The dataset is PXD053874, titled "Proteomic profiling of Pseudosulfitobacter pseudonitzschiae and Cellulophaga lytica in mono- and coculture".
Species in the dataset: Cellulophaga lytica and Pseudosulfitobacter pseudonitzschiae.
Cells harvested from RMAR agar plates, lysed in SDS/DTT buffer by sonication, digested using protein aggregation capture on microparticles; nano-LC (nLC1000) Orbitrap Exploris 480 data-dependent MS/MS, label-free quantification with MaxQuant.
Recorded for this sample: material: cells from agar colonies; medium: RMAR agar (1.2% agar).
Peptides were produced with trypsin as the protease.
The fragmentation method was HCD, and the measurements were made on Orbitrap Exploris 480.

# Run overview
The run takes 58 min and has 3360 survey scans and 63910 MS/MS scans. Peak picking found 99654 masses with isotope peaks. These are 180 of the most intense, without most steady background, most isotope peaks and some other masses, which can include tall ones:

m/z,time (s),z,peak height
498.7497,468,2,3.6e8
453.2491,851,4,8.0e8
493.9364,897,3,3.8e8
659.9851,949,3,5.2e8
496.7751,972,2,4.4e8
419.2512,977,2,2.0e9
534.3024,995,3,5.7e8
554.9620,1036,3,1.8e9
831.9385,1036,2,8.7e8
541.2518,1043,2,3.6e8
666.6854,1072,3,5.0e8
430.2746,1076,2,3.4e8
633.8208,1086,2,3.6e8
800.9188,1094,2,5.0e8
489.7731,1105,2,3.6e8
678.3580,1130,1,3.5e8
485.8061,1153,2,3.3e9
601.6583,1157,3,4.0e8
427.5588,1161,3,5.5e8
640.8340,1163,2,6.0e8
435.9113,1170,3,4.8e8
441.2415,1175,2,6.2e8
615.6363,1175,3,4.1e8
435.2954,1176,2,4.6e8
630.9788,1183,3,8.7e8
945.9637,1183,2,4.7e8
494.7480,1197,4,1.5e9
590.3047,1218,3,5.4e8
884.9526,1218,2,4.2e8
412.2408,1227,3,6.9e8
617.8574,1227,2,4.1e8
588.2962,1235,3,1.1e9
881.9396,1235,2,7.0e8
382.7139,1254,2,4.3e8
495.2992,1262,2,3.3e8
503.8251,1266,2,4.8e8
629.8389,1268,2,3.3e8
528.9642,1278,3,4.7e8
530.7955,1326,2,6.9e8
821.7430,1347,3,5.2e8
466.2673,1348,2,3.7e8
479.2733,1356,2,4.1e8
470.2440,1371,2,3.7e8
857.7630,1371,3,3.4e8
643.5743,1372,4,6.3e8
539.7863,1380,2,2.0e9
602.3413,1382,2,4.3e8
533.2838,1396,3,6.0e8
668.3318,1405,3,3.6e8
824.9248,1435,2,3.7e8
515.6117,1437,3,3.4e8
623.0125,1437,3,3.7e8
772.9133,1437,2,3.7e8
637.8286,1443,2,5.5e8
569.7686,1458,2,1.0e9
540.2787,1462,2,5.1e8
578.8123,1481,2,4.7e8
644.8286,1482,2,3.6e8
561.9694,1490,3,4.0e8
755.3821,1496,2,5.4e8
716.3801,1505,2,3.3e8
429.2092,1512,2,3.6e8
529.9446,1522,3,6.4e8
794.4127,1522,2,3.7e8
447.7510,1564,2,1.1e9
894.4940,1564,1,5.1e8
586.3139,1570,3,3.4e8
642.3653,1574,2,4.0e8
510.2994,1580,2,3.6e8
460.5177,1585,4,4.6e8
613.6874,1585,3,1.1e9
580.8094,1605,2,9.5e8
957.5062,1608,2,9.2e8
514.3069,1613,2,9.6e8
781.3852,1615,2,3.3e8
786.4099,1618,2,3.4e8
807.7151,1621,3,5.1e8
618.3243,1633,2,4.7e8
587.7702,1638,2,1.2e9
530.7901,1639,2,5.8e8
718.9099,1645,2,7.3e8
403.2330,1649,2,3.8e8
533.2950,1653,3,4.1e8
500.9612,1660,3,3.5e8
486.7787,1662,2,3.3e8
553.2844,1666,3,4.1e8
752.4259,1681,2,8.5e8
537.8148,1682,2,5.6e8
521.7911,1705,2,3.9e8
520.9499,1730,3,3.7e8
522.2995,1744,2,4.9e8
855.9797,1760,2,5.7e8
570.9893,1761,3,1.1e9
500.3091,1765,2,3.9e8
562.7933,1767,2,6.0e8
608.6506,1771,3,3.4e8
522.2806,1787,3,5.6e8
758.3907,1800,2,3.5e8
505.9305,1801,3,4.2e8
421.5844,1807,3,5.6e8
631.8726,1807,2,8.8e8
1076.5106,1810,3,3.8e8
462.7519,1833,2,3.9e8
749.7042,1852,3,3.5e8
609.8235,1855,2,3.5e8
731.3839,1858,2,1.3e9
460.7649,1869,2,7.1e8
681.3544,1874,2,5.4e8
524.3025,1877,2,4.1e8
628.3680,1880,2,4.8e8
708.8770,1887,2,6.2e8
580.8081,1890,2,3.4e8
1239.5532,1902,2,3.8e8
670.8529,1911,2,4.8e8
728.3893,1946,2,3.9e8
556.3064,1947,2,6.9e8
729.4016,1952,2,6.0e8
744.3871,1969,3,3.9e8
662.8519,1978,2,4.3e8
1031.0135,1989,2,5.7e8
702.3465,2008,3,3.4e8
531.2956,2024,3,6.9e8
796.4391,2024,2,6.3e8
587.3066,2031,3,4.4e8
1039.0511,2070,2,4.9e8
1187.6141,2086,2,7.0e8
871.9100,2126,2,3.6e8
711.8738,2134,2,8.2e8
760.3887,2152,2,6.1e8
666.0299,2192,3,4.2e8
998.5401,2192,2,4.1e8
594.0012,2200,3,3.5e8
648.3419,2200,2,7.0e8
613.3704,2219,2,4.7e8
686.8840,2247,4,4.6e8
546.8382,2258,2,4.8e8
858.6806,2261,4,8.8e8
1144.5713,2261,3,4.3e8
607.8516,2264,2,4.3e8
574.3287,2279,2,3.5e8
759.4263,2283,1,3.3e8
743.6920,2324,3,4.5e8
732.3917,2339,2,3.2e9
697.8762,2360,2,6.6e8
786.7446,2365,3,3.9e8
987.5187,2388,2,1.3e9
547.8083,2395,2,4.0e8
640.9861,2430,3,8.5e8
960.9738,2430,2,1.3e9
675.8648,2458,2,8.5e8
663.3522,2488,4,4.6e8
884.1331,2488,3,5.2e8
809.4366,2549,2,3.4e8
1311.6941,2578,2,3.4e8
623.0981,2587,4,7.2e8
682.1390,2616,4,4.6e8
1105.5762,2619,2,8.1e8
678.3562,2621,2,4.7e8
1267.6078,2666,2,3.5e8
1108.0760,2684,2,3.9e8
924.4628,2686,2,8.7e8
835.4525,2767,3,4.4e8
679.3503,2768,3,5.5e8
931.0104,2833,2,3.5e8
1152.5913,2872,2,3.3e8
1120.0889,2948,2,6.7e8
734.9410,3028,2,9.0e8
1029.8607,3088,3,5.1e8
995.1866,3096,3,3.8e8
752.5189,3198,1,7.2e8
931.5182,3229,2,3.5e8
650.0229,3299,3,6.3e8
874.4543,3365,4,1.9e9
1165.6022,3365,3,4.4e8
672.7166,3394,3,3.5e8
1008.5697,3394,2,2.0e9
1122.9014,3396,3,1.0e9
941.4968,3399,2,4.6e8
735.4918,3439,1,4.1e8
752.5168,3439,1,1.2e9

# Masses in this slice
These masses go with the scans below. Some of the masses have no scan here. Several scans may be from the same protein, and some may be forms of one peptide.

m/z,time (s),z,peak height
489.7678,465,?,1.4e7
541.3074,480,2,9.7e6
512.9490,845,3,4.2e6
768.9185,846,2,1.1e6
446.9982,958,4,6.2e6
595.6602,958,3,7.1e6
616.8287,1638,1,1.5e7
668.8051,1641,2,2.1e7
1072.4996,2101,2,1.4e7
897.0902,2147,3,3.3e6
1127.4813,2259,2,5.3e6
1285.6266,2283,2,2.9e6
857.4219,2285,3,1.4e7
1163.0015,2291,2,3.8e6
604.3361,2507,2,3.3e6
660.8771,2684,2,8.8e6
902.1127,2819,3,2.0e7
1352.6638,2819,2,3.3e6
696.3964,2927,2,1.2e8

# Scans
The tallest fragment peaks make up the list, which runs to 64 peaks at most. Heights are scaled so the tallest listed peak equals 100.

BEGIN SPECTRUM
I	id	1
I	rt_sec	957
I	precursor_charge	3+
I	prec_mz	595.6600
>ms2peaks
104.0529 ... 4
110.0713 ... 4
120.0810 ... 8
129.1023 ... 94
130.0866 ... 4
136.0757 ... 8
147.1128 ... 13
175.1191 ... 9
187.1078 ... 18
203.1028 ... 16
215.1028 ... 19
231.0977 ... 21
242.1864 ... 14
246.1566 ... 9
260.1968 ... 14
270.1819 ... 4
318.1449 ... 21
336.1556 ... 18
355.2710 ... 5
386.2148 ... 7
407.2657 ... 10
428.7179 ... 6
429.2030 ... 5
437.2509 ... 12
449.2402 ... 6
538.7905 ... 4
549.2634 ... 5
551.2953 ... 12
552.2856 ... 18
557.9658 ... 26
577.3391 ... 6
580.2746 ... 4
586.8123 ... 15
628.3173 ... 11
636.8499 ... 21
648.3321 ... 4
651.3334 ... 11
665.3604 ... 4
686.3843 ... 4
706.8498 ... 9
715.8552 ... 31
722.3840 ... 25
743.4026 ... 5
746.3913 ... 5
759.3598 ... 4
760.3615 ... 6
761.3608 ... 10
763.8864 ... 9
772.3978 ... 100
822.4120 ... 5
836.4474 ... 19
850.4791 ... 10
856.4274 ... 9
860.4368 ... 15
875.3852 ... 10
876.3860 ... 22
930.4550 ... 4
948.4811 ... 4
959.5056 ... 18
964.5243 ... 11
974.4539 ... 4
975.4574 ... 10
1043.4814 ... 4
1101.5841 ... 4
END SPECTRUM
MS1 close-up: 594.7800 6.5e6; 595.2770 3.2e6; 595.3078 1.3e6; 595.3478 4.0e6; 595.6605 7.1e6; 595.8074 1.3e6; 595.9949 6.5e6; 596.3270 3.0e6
Annotation: y1 +R 175.1191 | y3 +YV 437.2509 | y5 +ID 665.3604 | y6 +G 722.3840 | y7 +K 850.4791 | y8 +N 964.5243 | y9 +H 1101.5841 | y9(2+) 551.2953 | y10(2+) +A 586.8123 | y11(2+) +E 651.3334 | y12(2+) +E 715.8552 | y13(2+) +I 772.3978 | y14(2+) +K 836.4474 | y14(3+) 557.9658 | b2 +IK 242.1864 | b3 +I 355.2710 | y5-NH3 648.3321 | y12-H2O(2+) 706.8498 | y13-NH3(2+) 763.8864 | immonium H 110.0713 | immonium Y 136.0757
Putative IDs:
* IKIEEAHNKGIDYVR, 99%
Protein: Uncharacterized protein (Celly_2654, F0R9X6)

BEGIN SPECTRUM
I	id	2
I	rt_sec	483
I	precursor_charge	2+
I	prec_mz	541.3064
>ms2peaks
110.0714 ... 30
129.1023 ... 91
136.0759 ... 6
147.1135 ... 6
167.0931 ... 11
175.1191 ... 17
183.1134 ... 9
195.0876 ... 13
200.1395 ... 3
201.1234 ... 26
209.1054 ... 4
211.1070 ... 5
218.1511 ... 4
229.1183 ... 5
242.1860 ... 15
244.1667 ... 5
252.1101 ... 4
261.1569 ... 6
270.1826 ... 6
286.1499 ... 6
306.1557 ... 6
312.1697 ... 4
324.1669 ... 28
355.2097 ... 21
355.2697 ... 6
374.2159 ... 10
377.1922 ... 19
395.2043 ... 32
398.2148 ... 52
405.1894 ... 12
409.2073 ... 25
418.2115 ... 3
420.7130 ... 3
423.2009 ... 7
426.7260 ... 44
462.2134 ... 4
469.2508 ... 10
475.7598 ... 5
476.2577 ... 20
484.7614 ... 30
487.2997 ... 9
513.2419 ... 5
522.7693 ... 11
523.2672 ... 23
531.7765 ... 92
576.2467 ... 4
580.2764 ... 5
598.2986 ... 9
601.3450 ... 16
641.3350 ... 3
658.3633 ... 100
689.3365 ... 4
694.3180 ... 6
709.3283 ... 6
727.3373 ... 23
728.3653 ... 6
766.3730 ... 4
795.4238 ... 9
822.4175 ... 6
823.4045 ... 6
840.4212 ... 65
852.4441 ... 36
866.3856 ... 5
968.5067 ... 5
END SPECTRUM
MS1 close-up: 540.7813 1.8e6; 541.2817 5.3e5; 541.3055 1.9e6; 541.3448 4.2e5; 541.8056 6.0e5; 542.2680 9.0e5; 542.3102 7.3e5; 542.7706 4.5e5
Relative to scan 1, this peptide measures about 703.36 Da lighter. Recurring here: that scan's b2 and b3. Moved by the same mass, divided by the ion's charge: that scan's y7 to 147.1135 (y1 here), y8 to 261.1569 (y2 here), y9 to 398.2148 (y3 here), y13(2+) to 420.7130 (y7(2+) here), y14(2+) to 484.7614 (y8(2+) here).
Annotation: y1 +K 147.1135 | y2 +N 261.1569 | y3 +H 398.2148 | y4 +A 469.2508 | y5 +E 598.2986 | y6 +E 727.3373 | y7 +I 840.4212 | y7(2+) 420.7130 | y8 +K 968.5067 | y8(2+) 484.7614 | b2 +IK 242.1860 | b3 +I 355.2697 | y1-H2O 129.1023 | y5-H2O 580.2764 | y6-H2O 709.3283 | y7-H2O 822.4175 | y7-NH3 823.4045 | y8-H2O(2+) 475.7598 | immonium H 110.0714
Putative IDs:
* IKIEEAHNK, 99%
Protein: Uncharacterized protein (Celly_2654, F0R9X6)
Probably mixed in: EVGHGNLAQR/2 at m/z 540.78, with y1 175.1191 | b2 229.1183 | y3 374.2159 | b4 423.2009 | y4 487.2997 | y5 601.3450 | y6 658.3633 | y7 795.4238 | y8 852.4441

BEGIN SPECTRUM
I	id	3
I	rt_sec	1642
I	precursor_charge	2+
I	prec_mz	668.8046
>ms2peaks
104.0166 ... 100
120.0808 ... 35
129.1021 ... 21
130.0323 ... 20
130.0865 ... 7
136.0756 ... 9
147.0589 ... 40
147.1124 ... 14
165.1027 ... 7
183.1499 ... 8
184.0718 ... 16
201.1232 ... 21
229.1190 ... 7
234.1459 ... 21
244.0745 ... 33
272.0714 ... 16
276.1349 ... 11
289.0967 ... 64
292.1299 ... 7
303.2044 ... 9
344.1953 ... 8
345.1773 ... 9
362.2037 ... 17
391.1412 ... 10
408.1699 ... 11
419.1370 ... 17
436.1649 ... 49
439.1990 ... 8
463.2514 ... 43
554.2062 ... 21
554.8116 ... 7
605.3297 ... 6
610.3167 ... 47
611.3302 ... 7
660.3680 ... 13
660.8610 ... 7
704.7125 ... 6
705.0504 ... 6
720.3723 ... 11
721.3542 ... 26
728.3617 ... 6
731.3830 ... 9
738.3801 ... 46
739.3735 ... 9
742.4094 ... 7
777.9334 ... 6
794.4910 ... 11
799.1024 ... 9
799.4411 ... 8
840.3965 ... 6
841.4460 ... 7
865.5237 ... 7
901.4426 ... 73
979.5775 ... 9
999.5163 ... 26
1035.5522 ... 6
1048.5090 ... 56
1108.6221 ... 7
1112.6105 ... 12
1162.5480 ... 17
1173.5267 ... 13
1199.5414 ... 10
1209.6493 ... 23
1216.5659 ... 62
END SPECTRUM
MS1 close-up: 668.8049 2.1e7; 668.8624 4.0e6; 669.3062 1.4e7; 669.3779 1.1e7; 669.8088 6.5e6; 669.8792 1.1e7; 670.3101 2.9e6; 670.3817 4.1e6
Annotation: y1 +K 147.1124 | y2 +S 234.1459 | y3 +Q 362.2037 | y4 +T 463.2514 | y5 +F 610.3167 | y6 +Q 738.3801 | y7 +Y 901.4426 | y8 +F 1048.5090 | y9 +N 1162.5480 | b2 +C[+71.0371]N 289.0967 | b3 +F 436.1649 | y1-H2O 129.1021 | y1-NH3 130.0865 | y3-H2O 344.1953 | y3-NH3 345.1773 | y6-H2O 720.3723 | y6-NH3 721.3542 | b2-NH3 272.0714 | b3-NH3 419.1370 | a1 147.0589 | a3 408.1699 | QF internal 276.1349 | YQ internal 292.1299 | FYQ internal 439.1990 | immonium F 120.0808 | immonium Y 136.0756
Putative IDs:
* C[+71.0371]NFYQFTQSK, 90%
Protein: Uncharacterized protein (Celly_2654, F0R9X6)
Probably mixed in: KPISAIYFDGVK/2 at m/z 669.38, with y3 303.2044 | y6 728.3617 | y7 841.4460 | y9 999.5163 | b9 1035.5522 | y11 1209.6493

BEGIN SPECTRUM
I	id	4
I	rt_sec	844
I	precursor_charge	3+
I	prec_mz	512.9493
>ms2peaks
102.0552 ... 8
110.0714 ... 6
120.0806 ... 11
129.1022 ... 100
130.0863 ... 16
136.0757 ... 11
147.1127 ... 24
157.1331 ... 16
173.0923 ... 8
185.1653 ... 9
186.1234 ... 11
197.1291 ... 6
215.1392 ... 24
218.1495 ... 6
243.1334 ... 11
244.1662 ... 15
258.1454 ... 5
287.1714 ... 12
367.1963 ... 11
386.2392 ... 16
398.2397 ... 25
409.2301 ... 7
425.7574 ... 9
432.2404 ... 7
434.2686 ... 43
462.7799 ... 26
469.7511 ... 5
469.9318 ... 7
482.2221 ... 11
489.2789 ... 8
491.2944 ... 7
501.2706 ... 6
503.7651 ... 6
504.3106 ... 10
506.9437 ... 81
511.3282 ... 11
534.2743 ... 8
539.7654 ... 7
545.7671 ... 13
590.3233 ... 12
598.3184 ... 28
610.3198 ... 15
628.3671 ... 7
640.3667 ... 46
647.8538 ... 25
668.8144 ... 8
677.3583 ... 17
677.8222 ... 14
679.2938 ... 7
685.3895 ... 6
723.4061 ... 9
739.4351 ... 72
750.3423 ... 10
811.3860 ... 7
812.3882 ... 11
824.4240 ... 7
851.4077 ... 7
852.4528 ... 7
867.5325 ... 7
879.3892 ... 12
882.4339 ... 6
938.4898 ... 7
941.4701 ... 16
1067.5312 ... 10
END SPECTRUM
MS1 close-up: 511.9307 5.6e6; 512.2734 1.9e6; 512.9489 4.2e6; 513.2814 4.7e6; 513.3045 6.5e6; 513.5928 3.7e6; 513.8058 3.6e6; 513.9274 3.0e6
Annotation: y1 +K 147.1127 | y3 +GY 367.1963 | y4 +D 482.2221 | y5 +K 610.3198 | y6 +I 723.4061 | y8 +SQ 938.4898 | y8(2+) 469.7511 | y9 +E 1067.5312 | y9(2+) 534.2743 | y10(2+) +K 598.3184 | y11(2+) +V 647.8538 | y11(3+) 432.2404 | y12(3+) +L 469.9318 | b2 +EL 243.1334 | y1-H2O 129.1022 | y1-NH3 130.0863 | a1 102.0552 | a2 215.1392 | precursor-H2O(3+) 506.9437 | immonium Y 136.0757
Putative IDs:
* ELVKESQIKDGYK, 99%
Protein: Uncharacterized protein (Celly_2654, F0R9X6)
Probably mixed in: TGKVELPGPK/2 at m/z 513.30, with y2 244.1662 | b3 287.1714 | b4 386.2392 | y4 398.2397 | b6 628.3671 | y6 640.3667 | y7 739.4351 | y8 867.5325

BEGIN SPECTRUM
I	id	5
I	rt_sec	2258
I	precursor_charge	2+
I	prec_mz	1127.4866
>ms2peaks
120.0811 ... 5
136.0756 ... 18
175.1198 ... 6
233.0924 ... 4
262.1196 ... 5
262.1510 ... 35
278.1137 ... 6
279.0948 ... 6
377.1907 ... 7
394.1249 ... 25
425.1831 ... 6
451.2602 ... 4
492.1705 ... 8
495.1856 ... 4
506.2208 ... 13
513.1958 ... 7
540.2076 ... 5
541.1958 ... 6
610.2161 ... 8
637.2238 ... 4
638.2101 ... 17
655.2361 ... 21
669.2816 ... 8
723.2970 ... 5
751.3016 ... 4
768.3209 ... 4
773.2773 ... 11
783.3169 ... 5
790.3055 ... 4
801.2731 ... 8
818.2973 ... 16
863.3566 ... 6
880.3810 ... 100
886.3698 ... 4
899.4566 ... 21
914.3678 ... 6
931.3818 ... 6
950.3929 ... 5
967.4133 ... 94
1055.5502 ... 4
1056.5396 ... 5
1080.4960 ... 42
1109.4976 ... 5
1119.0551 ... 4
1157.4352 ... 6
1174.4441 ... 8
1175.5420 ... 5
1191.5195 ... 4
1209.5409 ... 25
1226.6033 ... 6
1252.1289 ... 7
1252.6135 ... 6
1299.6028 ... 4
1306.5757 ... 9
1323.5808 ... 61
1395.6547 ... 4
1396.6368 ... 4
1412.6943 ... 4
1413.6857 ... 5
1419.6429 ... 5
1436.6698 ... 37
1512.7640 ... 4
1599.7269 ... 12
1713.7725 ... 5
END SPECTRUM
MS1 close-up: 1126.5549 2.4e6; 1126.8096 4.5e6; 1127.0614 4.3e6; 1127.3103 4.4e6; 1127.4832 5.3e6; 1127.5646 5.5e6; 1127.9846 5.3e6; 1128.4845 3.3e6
Annotation: y1 +R 175.1198 | y2 +S 262.1510 | y4 +ED 506.2208 | y5 +Y 669.2816 | y7 +PN 880.3810 | y8 +S 967.4133 | y9 +L 1080.4960 | y10 +E 1209.5409 | y11 +N 1323.5808 | y12 +L 1436.6698 | y13 +Y 1599.7269 | y14 +N 1713.7725 | b2 +YD 279.0948 | b3 +D 394.1249 | b4 +F 541.1958 | b5 +N 655.2361 | b6 +Y 818.2973 | b7 +L 931.3818 | y7-NH3 863.3566 | y8-NH3 950.3929 | y10-H2O 1191.5195 | y12-NH3 1419.6429 | b5-H2O 637.2238 | b5-NH3 638.2101 | b6-NH3 801.2731 | b9-NH3 1157.4352 | a4 513.1958 | a6 790.3055 | FN internal 262.1196 | NY internal 278.1137 | FNY internal 425.1831 | DDFN internal 492.1705 | DFNY internal 540.2076 | immonium F 120.0811 | immonium Y 136.0756
Putative IDs:
* YDDFNYLNELSPNYEDSR, 99%
Protein: Uncharacterized protein (Celly_2654, F0R9X6)

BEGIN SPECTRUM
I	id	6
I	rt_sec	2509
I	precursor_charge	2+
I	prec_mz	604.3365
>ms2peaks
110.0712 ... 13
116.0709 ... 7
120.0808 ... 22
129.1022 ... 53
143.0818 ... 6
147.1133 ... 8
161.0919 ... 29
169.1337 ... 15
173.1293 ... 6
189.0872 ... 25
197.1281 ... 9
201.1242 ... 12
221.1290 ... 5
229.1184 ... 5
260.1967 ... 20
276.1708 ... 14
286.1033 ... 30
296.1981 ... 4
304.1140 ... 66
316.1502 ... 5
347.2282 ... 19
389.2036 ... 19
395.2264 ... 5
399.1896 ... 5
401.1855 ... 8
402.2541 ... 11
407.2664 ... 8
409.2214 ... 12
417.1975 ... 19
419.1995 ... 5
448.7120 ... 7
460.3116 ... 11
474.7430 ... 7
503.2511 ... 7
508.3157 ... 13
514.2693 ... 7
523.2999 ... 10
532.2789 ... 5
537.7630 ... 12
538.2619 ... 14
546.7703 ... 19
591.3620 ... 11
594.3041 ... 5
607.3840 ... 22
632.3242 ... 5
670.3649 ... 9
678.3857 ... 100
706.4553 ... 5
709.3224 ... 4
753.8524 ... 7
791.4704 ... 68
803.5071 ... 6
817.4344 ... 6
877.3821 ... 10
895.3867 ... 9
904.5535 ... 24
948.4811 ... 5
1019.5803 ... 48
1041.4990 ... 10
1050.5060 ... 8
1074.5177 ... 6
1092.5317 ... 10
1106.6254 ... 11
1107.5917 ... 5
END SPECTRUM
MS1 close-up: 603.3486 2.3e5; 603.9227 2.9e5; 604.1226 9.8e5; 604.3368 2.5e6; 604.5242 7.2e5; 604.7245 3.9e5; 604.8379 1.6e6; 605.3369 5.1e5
Annotation: y1 +K 147.1133 | y2 +L 260.1967 | y3 +S 347.2282 | y4 +L 460.3116 | y6 +SM 678.3857 | y7 +I 791.4704 | y8 +L 904.5535 | y9 +D 1019.5803 | b2 +TS 189.0872 | b3 +D 304.1140 | b4 +L 417.1975 | y1-H2O 129.1022 | b3-H2O 286.1033 | b4-H2O 399.1896 | a2 161.0919 | a4 389.2036 | IS-CO internal 173.1293 | IS internal 201.1242 | DL internal 229.1184 | SDL internal 316.1502
Putative IDs:
* TSDLISMLSLK, 99%
Protein: Uncharacterized protein (Celly_2654, F0R9X6)

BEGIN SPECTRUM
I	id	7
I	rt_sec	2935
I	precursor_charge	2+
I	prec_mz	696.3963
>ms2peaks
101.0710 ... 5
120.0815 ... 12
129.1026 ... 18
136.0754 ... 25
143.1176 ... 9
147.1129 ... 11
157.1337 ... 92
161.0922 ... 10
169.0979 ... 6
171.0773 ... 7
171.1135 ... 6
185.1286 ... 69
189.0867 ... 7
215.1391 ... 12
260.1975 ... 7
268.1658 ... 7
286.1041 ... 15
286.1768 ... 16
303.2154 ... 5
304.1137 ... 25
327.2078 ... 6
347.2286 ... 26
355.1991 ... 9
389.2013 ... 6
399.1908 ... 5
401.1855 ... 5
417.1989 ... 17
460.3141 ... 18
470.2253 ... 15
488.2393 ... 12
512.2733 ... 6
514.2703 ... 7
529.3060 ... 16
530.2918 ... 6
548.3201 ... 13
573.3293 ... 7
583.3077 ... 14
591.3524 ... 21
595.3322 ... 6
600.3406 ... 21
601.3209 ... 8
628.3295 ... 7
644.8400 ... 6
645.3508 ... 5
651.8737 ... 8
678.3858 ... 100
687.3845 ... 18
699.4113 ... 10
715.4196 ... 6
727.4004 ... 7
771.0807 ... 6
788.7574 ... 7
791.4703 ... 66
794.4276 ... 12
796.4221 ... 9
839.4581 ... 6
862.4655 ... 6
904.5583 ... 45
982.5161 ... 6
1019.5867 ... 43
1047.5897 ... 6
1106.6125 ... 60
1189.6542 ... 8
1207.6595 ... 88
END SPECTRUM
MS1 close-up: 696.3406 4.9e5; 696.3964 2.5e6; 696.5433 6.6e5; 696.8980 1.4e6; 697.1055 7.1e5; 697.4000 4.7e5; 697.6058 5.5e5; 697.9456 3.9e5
Against scan 6, the neutral mass is about 184.12 Da heavier. Recurring here: that scan's y1, y2, y3, y4, y6, y7, y8 and y9. Moved by the same mass: scan 6's b3 to 488.2393 (b5 here), b4 to 601.3209 (b6 here).
Annotation: y1 +K 147.1129 | y2 +L 260.1975 | y3 +S 347.2286 | y4 +L 460.3141 | y5 +M 591.3524 | y6 +S 678.3858 | y7 +I 791.4703 | y8 +L 904.5583 | y9 +D 1019.5867 | y10 +S 1106.6125 | y11 +T 1207.6595 | b2 +AL 185.1286 | b3 +T 286.1768 | b5 +SD 488.2393 | b6 +L 601.3209 | y1-H2O 129.1026 | y11-H2O 1189.6542 | y11-H2O(2+) 595.3322 | y12-H2O(2+) 651.8737 | b3-H2O 268.1658 | b4-H2O 355.1991 | b5-H2O 470.2253 | b6-H2O 583.3077 | a2 157.1337 | precursor-H2O(2+) 687.3845 | TS-CO internal 161.0922 | TS-H2O internal 171.0773 | TS internal 189.0867 | LT internal 215.1391 | TSD-H2O internal 286.1041 | TSD internal 304.1137 | LTSD internal 417.1989
Putative IDs:
* ALTSDLISMLSLK, 99%
Protein: Uncharacterized protein (Celly_2654, F0R9X6)

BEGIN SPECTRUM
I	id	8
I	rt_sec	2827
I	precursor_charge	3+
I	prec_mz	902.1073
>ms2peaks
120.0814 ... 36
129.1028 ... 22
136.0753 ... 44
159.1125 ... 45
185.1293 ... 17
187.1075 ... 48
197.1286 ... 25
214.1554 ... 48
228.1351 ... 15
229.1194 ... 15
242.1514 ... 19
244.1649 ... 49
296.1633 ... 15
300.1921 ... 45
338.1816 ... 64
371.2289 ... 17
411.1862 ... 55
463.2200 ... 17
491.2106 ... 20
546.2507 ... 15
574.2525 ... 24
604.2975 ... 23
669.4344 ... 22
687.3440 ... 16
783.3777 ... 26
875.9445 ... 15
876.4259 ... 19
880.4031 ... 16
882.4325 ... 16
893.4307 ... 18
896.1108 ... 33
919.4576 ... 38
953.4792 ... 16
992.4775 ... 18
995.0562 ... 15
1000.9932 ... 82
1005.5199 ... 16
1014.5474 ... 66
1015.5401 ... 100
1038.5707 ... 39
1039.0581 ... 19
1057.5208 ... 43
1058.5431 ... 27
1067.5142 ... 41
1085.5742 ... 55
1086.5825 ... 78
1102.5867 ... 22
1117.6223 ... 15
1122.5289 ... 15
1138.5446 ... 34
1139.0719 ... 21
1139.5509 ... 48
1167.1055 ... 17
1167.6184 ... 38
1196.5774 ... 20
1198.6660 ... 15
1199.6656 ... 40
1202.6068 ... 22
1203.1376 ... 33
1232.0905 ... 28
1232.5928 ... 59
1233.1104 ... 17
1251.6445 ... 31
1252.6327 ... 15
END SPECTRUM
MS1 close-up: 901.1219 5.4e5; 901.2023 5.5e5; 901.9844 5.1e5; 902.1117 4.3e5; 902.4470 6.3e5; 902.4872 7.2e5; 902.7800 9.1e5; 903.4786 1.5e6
Annotation: y2 +YR 338.1816 | y6 783.3777 | y7 +V 882.4325 | y8 +A 953.4792 | y9 +N 1067.5142 | y10 +A 1138.5446 | y11 +L 1251.6445 | y16(2+) 875.9445 | y17(2+) +S 919.4576 | y18(2+) +Y 1000.9932 | y19(2+) +L 1057.5208 | y20(2+) +Y 1139.0719 | y21(2+) +D 1196.5774 | y22(2+) +A 1232.0905 | b2 +QL 242.1514 | b10 1139.5509 | y18-NH3(2+) 992.4775 | b3-NH3 296.1633 | b4-NH3 411.1862 | b5-NH3 574.2525 | b6-NH3 687.3440 | b10-NH3 1122.5289 | a2 214.1554 | precursor-H2O(3+) 896.1108 | VS-CO internal 159.1125 | LA internal 185.1293 | VS internal 187.1075 | NL internal 228.1351 | LADY internal 463.2200 | immonium Y 136.0753 | y22(2+) isotope 1232.5928
Putative IDs:
* QLADYLYSNASNLLANAVSKDDYR, 90%
Protein: Uncharacterized protein (Celly_2654, F0R9X6)

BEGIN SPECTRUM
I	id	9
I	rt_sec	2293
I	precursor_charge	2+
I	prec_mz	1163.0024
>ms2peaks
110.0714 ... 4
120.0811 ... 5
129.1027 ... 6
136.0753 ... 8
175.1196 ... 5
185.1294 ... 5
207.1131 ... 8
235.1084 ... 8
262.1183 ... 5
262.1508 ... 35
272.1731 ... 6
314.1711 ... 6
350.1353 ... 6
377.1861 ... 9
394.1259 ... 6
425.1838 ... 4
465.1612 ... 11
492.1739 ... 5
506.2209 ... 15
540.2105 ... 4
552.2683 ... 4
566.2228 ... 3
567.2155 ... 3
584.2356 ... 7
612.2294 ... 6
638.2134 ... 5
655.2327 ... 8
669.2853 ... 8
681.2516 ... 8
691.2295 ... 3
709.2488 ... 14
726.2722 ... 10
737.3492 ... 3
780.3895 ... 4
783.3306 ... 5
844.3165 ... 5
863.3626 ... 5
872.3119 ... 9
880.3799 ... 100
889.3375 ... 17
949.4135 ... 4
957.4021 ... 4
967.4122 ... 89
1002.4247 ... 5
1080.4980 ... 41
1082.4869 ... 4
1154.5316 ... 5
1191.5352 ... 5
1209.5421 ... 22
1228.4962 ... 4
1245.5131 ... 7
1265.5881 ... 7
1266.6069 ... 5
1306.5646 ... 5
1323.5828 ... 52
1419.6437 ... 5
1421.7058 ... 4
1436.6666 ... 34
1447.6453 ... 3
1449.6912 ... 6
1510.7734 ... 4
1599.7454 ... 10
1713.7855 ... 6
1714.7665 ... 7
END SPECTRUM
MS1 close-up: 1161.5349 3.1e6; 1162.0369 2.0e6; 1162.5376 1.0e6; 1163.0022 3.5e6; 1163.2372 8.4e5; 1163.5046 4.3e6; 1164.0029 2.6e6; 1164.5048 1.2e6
Against scan 5, the neutral mass is about 71.03 Da heavier. The peaks in common include that scan's y7, y8, y9, y10, y11, y12, y13 and y14. Moved by the same mass: scan 5's b2 to 350.1353 (b3 here), b3 to 465.1612 (b4 here), b4 to 612.2294 (b5 here), b5 to 726.2722 (b6 here), b6 to 889.3375 (b7 here).
Annotation: y1 +R 175.1196 | y2 +S 262.1508 | y4 +ED 506.2209 | y5 +Y 669.2853 | y6 +N 783.3306 | y7 +P 880.3799 | y8 +S 967.4122 | y9 +L 1080.4980 | y10 +E 1209.5421 | y11 +N 1323.5828 | y12 +L 1436.6666 | y13 +Y 1599.7454 | y14 +N 1713.7855 | b2 +AY 235.1084 | b3 +D 350.1353 | b4 +D 465.1612 | b5 +F 612.2294 | b6 +N 726.2722 | b7 +Y 889.3375 | b8 +L 1002.4247 | b10 +NE 1245.5131 | y7-NH3 863.3626 | y10-H2O 1191.5352 | y11-NH3 1306.5646 | y12-NH3 1419.6437 | b6-NH3 709.2488 | b7-NH3 872.3119 | a2 207.1131 | a5 584.2356 | FN internal 262.1183 | YDD internal 394.1259 | FNY internal 425.1838 | DDFN internal 492.1739 | DFNY internal 540.2105 | immonium F 120.0811 | immonium Y 136.0753
Putative IDs:
* AYDDFNYLNELSPNYEDSR, 99%
Protein: Uncharacterized protein (Celly_2654, F0R9X6)

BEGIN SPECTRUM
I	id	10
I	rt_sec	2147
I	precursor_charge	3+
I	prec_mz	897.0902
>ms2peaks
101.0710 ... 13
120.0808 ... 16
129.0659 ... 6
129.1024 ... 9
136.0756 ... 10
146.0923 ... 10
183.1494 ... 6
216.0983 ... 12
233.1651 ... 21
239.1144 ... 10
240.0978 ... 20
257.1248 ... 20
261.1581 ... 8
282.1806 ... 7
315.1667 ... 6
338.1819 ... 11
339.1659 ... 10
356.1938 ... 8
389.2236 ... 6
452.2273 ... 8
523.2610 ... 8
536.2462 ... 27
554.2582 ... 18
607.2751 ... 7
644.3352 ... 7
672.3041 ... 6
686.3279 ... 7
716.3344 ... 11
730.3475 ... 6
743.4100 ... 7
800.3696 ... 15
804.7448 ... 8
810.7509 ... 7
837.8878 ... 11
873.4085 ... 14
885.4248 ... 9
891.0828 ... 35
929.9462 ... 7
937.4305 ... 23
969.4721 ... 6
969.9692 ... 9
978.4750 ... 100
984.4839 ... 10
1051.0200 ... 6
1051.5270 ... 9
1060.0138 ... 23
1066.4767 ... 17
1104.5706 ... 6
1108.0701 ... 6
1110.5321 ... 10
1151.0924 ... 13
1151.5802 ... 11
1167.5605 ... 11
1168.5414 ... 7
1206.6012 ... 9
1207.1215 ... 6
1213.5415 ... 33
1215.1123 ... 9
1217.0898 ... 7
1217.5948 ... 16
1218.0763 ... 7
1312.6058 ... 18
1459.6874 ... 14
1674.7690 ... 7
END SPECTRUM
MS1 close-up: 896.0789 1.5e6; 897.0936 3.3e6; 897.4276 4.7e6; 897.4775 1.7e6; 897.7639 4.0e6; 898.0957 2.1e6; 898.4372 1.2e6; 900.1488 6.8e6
Annotation: y2 +YR 338.1819 | y3 +N 452.2273 | y4 +A 523.2610 | y5 +Y 686.3279 | y6 +N 800.3696 | y7 +H 937.4305 | y8 +E 1066.4767 | y9 +F 1213.5415 | y9(2+) 607.2751 | y10 +V 1312.6058 | y11 +F 1459.6874 | y11(2+) 730.3475 | y13 +SQ 1674.7690 | y13(2+) 837.8878 | y14(2+) +A 873.4085 | y15(2+) +L 929.9462 | y16(2+) +P 978.4750 | y17(2+) +Y 1060.0138 | y18(2+) +T 1110.5321 | y19(2+) +N 1167.5605 | y20(2+) +V 1217.0898 | b2 +QQ 257.1248 | b3 +V 356.1938 | y16-H2O(2+) 969.4721 | y16-NH3(2+) 969.9692 | b2-H2O 239.1144 | b2-NH3 240.0978 | b3-NH3 339.1659 | b5-NH3 554.2582 | b6-H2O 716.3344 | a1 101.0710 | NT internal 216.0983 | PLA internal 282.1806 | VNT internal 315.1667 | immonium F 120.0808 | immonium Y 136.0756 | y20(2+) isotope 1217.5948
Putative IDs:
* QQVNTYPLASQFVFEHNYANYR, 90%
Protein: Uncharacterized protein (Celly_2654, F0R9X6)

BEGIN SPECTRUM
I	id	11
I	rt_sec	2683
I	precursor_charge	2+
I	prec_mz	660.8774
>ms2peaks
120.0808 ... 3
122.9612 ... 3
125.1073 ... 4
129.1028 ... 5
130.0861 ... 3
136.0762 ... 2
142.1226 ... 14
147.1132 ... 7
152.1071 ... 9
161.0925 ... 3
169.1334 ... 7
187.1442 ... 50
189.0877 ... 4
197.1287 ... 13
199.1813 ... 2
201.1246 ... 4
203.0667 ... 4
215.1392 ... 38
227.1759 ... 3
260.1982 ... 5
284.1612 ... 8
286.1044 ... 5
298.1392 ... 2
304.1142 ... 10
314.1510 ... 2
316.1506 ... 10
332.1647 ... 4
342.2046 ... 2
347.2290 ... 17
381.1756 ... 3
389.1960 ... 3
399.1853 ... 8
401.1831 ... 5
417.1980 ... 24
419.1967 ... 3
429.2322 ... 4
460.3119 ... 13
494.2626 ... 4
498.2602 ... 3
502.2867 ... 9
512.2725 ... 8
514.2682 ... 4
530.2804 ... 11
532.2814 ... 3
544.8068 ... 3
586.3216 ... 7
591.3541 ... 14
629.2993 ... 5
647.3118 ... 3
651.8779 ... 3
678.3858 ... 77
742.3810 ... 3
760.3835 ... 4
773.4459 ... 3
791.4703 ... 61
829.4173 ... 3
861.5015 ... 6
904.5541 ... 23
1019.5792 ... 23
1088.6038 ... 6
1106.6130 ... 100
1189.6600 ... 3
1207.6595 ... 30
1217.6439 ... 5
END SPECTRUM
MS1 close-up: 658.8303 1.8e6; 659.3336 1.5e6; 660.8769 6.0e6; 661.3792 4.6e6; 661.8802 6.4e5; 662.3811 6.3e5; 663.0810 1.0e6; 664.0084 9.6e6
Relative to scan 7, the neutral mass is about 71.04 Da lighter. Recurring here: scan 7's y4, y5, y6, y7, y8, y9, y10 and y11. Shifted by that mass: that scan's b3 to 215.1392 (b2 here), b5 to 417.1980 (b4 here), b6 to 530.2804 (b5 here).
Annotation: y1 +K 147.1132 | y2 +L 260.1982 | y3 +S 347.2290 | y4 +L 460.3119 | y5 +M 591.3541 | y6 +S 678.3858 | y7 +I 791.4703 | y8 +L 904.5541 | y9 +D 1019.5792 | y10 +S 1106.6130 | y11 +T 1207.6595 | b2 +LT 215.1392 | b4 +SD 417.1980 | b5 +L 530.2804 | y1-H2O 129.1028 | y1-NH3 130.0861 | y10-H2O 1088.6038 | y10-H2O(2+) 544.8068 | y11-H2O 1189.6600 | b2-H2O 197.1287 | b3-H2O 284.1612 | b4-H2O 399.1853 | b5-H2O 512.2725 | a2 187.1442 | a5 502.2867 | TS-CO internal 161.0925 | TS internal 189.0877 | LI-CO internal 199.1813 | IS internal 201.1246 | SD internal 203.0667 | LI internal 227.1759 | TSD-H2O internal 286.1044 | SDL-H2O internal 298.1392 | TSD internal 304.1142 | ISM-H2O internal 314.1510 | SDL internal 316.1506 | ISM internal 332.1647 | DLI internal 342.2046 | SMLS internal 419.1967 | SDLI internal 429.2322
Putative IDs:
* LTSDLISMLSLK, 99%
Protein: Uncharacterized protein (Celly_2654, F0R9X6)

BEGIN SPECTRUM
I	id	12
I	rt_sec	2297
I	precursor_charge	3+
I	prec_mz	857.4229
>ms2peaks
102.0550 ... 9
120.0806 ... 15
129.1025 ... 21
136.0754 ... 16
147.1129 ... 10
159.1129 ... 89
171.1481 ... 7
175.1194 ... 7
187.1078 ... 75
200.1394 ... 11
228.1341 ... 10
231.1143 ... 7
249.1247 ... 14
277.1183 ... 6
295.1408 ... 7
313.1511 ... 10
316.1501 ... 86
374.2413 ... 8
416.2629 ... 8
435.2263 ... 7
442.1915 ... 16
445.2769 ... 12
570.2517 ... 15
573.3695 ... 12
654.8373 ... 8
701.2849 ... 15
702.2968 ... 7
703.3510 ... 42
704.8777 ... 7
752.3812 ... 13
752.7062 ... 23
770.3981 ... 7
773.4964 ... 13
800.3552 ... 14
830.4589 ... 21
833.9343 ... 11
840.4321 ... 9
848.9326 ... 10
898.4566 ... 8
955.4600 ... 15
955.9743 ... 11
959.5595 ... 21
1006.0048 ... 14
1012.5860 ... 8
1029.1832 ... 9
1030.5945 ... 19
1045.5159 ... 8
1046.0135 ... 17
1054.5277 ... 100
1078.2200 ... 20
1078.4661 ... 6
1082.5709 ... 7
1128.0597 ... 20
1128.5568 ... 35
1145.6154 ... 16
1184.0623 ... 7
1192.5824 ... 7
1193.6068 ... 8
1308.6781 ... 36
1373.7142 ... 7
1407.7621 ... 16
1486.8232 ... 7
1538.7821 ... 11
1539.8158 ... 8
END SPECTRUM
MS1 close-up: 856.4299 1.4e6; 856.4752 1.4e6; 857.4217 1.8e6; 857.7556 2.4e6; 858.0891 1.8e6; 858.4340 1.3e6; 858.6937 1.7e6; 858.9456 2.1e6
Annotation: y1 +K 147.1129 | y3 +NL 374.2413 | y4 +A 445.2769 | y5 +K 573.3695 | y7 +SL 773.4964 | y9 +GE 959.5595 | y10 +A 1030.5945 | y11 +D 1145.6154 | y12 +Y 1308.6781 | y12(2+) 654.8373 | y13 +V 1407.7621 | y14 +M 1538.7821 | y15(2+) +Q 833.9343 | y16(2+) +E 898.4566 | y17(2+) +N 955.4600 | y18(2+) +T 1006.0048 | y19(2+) +P 1054.5277 | y20(2+) +F 1128.0597 | y21(2+) +E 1192.5824 | b2 +SV 187.1078 | b3 +E 316.1501 | y1-H2O 129.1025 | y10-H2O 1012.5860 | y19-H2O(2+) 1045.5159 | y19-NH3(2+) 1046.0135 | y21-NH3(2+) 1184.0623 | a2 159.1129 | KA internal 200.1394 | NL internal 228.1341 | EF-CO internal 249.1247 | EF internal 277.1183 | PTN-H2O internal 295.1408 | PTN internal 313.1511 | PTNE internal 442.1915 | PTNEQ internal 570.2517 | immonium E 102.0550 | immonium F 120.0806 | immonium Y 136.0754 | y20(2+) isotope 1128.5568
Putative IDs:
* SVEFPTNEQMVYDAGESLKANLK, 99%
Protein: Uncharacterized protein (Celly_2654, F0R9X6)

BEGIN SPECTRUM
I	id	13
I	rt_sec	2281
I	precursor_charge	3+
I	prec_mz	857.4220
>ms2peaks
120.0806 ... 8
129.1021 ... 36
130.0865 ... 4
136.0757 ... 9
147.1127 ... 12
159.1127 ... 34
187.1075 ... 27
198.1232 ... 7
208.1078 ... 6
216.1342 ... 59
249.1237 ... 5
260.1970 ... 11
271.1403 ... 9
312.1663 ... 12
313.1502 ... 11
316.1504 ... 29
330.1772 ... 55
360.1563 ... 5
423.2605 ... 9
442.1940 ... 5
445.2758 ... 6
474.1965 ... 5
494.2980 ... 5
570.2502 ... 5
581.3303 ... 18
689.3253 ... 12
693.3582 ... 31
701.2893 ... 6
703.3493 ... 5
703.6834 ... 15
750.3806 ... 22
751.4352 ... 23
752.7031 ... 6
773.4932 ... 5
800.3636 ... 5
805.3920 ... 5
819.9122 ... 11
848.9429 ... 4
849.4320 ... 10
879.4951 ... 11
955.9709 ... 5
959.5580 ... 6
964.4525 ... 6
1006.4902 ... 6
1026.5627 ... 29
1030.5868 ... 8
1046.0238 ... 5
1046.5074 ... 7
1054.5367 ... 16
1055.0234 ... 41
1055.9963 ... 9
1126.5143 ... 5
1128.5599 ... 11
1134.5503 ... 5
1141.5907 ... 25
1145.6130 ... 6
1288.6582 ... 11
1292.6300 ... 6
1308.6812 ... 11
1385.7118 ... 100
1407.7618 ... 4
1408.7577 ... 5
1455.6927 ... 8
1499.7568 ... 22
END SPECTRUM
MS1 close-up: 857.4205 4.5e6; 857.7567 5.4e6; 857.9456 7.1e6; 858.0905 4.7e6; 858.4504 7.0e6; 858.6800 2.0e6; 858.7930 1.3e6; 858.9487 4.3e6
The same precursor as scan 12 and at about the same time. The peaks in common include that scan's y4, y7, y9, y10, y11, y12, y13 and y19(2+).
Annotation: y1 +K 147.1127 | y2 +L 260.1970 | y4 +AN 445.2758 | y7 +SLK 773.4932 | y9 +GE 959.5580 | y10 +A 1030.5868 | y11 +D 1145.6130 | y12 +Y 1308.6812 | y13 +V 1407.7618 | y19(2+) 1054.5367 | b2 +SV 187.1075 | b3 +E 316.1504 | y1-H2O 129.1021 | y1-NH3 130.0865 | y19-NH3(2+) 1046.0238 | a2 159.1127 | PTN internal 313.1502 | PTNE internal 442.1940 | PTNEQ internal 570.2502 | PTNEQM internal 701.2893 | immonium F 120.0806 | immonium Y 136.0757 | y13 isotope 1408.7577
Putative IDs:
* SVEFPTNEQMVYDAGESLKANLK, 99%
Protein: Uncharacterized protein (Celly_2654, F0R9X6)

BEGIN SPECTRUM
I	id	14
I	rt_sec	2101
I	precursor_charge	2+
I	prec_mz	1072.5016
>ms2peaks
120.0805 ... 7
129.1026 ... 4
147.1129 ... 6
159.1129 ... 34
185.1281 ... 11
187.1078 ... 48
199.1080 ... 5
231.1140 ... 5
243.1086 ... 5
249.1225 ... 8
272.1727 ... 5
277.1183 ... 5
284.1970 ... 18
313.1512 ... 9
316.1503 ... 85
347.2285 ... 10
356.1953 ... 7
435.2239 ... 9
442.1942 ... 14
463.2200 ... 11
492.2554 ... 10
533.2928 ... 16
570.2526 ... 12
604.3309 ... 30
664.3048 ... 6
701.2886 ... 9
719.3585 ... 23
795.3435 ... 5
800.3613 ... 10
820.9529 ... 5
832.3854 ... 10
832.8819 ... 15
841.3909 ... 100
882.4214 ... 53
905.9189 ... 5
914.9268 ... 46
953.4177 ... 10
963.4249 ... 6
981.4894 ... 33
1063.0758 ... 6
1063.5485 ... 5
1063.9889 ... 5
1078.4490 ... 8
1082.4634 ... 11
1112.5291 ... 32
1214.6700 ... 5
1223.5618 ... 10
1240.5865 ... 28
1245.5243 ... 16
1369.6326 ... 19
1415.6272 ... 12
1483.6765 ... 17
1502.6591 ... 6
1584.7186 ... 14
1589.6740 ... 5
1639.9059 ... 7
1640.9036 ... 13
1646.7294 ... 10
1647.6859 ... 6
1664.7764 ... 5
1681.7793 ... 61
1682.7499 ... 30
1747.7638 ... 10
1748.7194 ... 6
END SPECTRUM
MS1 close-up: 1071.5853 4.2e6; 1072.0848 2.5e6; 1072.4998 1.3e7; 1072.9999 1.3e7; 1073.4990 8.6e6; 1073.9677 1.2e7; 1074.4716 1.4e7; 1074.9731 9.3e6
Against scan 13, this peptide measures about 426.26 Da lighter. Recurring here: that scan's b2, b3 and y1. Moved by the same mass: scan 13's y7 to 347.2285 (y3 here), y9 to 533.2928 (y5 here), y10 to 604.3309 (y6 here), y11 to 719.3585 (y7 here), y12 to 882.4214 (y8 here).
Annotation: y1 +K 147.1129 | y3 +SL 347.2285 | y5 +GE 533.2928 | y6 +A 604.3309 | y7 +D 719.3585 | y8 +Y 882.4214 | y9 +V 981.4894 | y10 +M 1112.5291 | y11 +Q 1240.5865 | y12 +E 1369.6326 | y13 +N 1483.6765 | y14 +T 1584.7186 | y15 +P 1681.7793 | y15(2+) 841.3909 | y16(2+) +F 914.9268 | b2 +SV 187.1078 | b3 +E 316.1503 | b4 +F 463.2200 | y1-H2O 129.1026 | y11-NH3 1223.5618 | y15-H2O(2+) 832.3854 | y15-NH3(2+) 832.8819 | y16-H2O(2+) 905.9189 | a2 159.1129 | a4 435.2239 | precursor-NH3(2+) 1063.9889 | PT internal 199.1080 | EF-CO internal 249.1225 | EF internal 277.1183 | PTN internal 313.1512 | PTNE internal 442.1942 | PTNEQ internal 570.2526 | PTNEQM internal 701.2886 | immonium F 120.0805
Putative IDs:
* SVEFPTNEQMVYDAGESLK, 99%
Protein: Uncharacterized protein (Celly_2654, F0R9X6)
Probably mixed in: ALVITGSSGLYESAMGDGYPR/2 at m/z 1072.52, with b2 185.1281 | y2 272.1727 | b3 284.1970 | y4 492.2554 | y6 664.3048 | y7 795.3435 | y9 953.4177 | y10 1082.4634 | y11 1245.5243 | y13 1415.6272 | y14 1502.6591 | y17 1747.7638

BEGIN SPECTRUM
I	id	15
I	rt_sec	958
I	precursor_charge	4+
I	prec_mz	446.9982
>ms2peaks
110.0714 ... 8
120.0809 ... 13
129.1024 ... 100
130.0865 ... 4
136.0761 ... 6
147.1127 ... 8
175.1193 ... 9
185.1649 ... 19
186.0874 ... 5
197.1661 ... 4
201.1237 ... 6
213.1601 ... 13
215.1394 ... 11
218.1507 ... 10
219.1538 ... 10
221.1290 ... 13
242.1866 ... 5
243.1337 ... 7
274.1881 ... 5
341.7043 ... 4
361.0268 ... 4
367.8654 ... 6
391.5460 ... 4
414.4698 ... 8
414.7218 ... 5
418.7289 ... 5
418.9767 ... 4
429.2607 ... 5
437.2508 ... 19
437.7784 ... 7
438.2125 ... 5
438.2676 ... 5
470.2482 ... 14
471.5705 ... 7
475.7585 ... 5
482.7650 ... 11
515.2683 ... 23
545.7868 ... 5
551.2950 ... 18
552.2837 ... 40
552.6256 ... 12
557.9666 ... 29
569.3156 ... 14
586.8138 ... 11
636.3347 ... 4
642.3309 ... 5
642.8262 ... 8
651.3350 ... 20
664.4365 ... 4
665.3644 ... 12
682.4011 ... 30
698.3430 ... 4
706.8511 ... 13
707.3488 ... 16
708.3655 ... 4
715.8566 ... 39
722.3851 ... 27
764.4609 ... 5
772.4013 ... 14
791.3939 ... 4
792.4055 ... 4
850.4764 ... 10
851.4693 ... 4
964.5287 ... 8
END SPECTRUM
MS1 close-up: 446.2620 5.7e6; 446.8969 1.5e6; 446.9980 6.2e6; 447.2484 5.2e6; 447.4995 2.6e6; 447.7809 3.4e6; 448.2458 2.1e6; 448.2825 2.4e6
The same neutral mass as scan 1, at another charge and at about the same time. Recurring here: that scan's y7, y8, y9(2+), y10(2+), y11(2+), y12(2+), y13(2+) and y14(3+).
Annotation: y1 +R 175.1193 | y2 +V 274.1881 | y3 +Y 437.2508 | y4 +D 552.2837 | y5 +I 665.3644 | y6 +G 722.3851 | y7 +K 850.4764 | y8 +N 964.5287 | y8(2+) 482.7650 | y9(2+) +H 551.2950 | y9(3+) 367.8654 | y10(2+) +A 586.8138 | y10(3+) 391.5460 | y11(2+) +E 651.3350 | y12(2+) +E 715.8566 | y13(2+) +I 772.4013 | y13(3+) 515.2683 | y14(3+) +K 557.9666 | y14(4+) 418.7289 | b2 +IK 242.1866 | y11-H2O(2+) 642.3309 | y11-NH3(2+) 642.8262 | y12-H2O(2+) 706.8511 | y12-NH3(2+) 707.3488 | IE-CO internal 215.1394 | IE internal 243.1337 | immonium H 110.0714 | immonium Y 136.0761 | y14(4+) isotope 418.9767
Putative IDs:
* IKIEEAHNKGIDYVR, 99%
Protein: Uncharacterized protein (Celly_2654, F0R9X6)

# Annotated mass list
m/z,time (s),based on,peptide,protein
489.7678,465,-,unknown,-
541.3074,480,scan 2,IKIEEAHNK,Uncharacterized protein (F0R9X6)
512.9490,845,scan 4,ELVKESQIKDGYK,Uncharacterized protein (F0R9X6)
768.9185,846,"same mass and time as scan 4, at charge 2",ELVKESQIKDGYK,Uncharacterized protein (F0R9X6)
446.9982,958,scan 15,IKIEEAHNKGIDYVR,Uncharacterized protein (F0R9X6)
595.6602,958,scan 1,IKIEEAHNKGIDYVR,Uncharacterized protein (F0R9X6)
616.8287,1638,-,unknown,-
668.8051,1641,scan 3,C[+71.0371]NFYQFTQSK,Uncharacterized protein (F0R9X6)
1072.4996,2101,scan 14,SVEFPTNEQMVYDAGESLK,Uncharacterized protein (F0R9X6)
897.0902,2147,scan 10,QQVNTYPLASQFVFEHNYANYR,Uncharacterized protein (F0R9X6)
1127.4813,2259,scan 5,YDDFNYLNELSPNYEDSR,Uncharacterized protein (F0R9X6)
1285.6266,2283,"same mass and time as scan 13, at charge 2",SVEFPTNEQMVYDAGESLKANLK,Uncharacterized protein (F0R9X6)
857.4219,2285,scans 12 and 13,SVEFPTNEQMVYDAGESLKANLK,Uncharacterized protein (F0R9X6)
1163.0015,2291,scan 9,AYDDFNYLNELSPNYEDSR,Uncharacterized protein (F0R9X6)
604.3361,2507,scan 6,TSDLISMLSLK,Uncharacterized protein (F0R9X6)
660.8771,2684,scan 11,LTSDLISMLSLK,Uncharacterized protein (F0R9X6)
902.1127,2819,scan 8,QLADYLYSNASNLLANAVSKDDYR,Uncharacterized protein (F0R9X6)
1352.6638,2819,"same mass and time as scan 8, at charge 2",QLADYLYSNASNLLANAVSKDDYR,Uncharacterized protein (F0R9X6)
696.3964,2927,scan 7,ALTSDLISMLSLK,Uncharacterized protein (F0R9X6)

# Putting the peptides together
- Scans 1, 2, 3, 4, 5, 6, 7, 8, 9, 10, 11, 12, 13, 14 and 15: 13 peptides of Uncharacterized protein (Celly_2654, F0R9X6). These scans cover residues 153-176, 178-211, 277-289, 317-326, 343-364 and 369-404 of its 412 residues.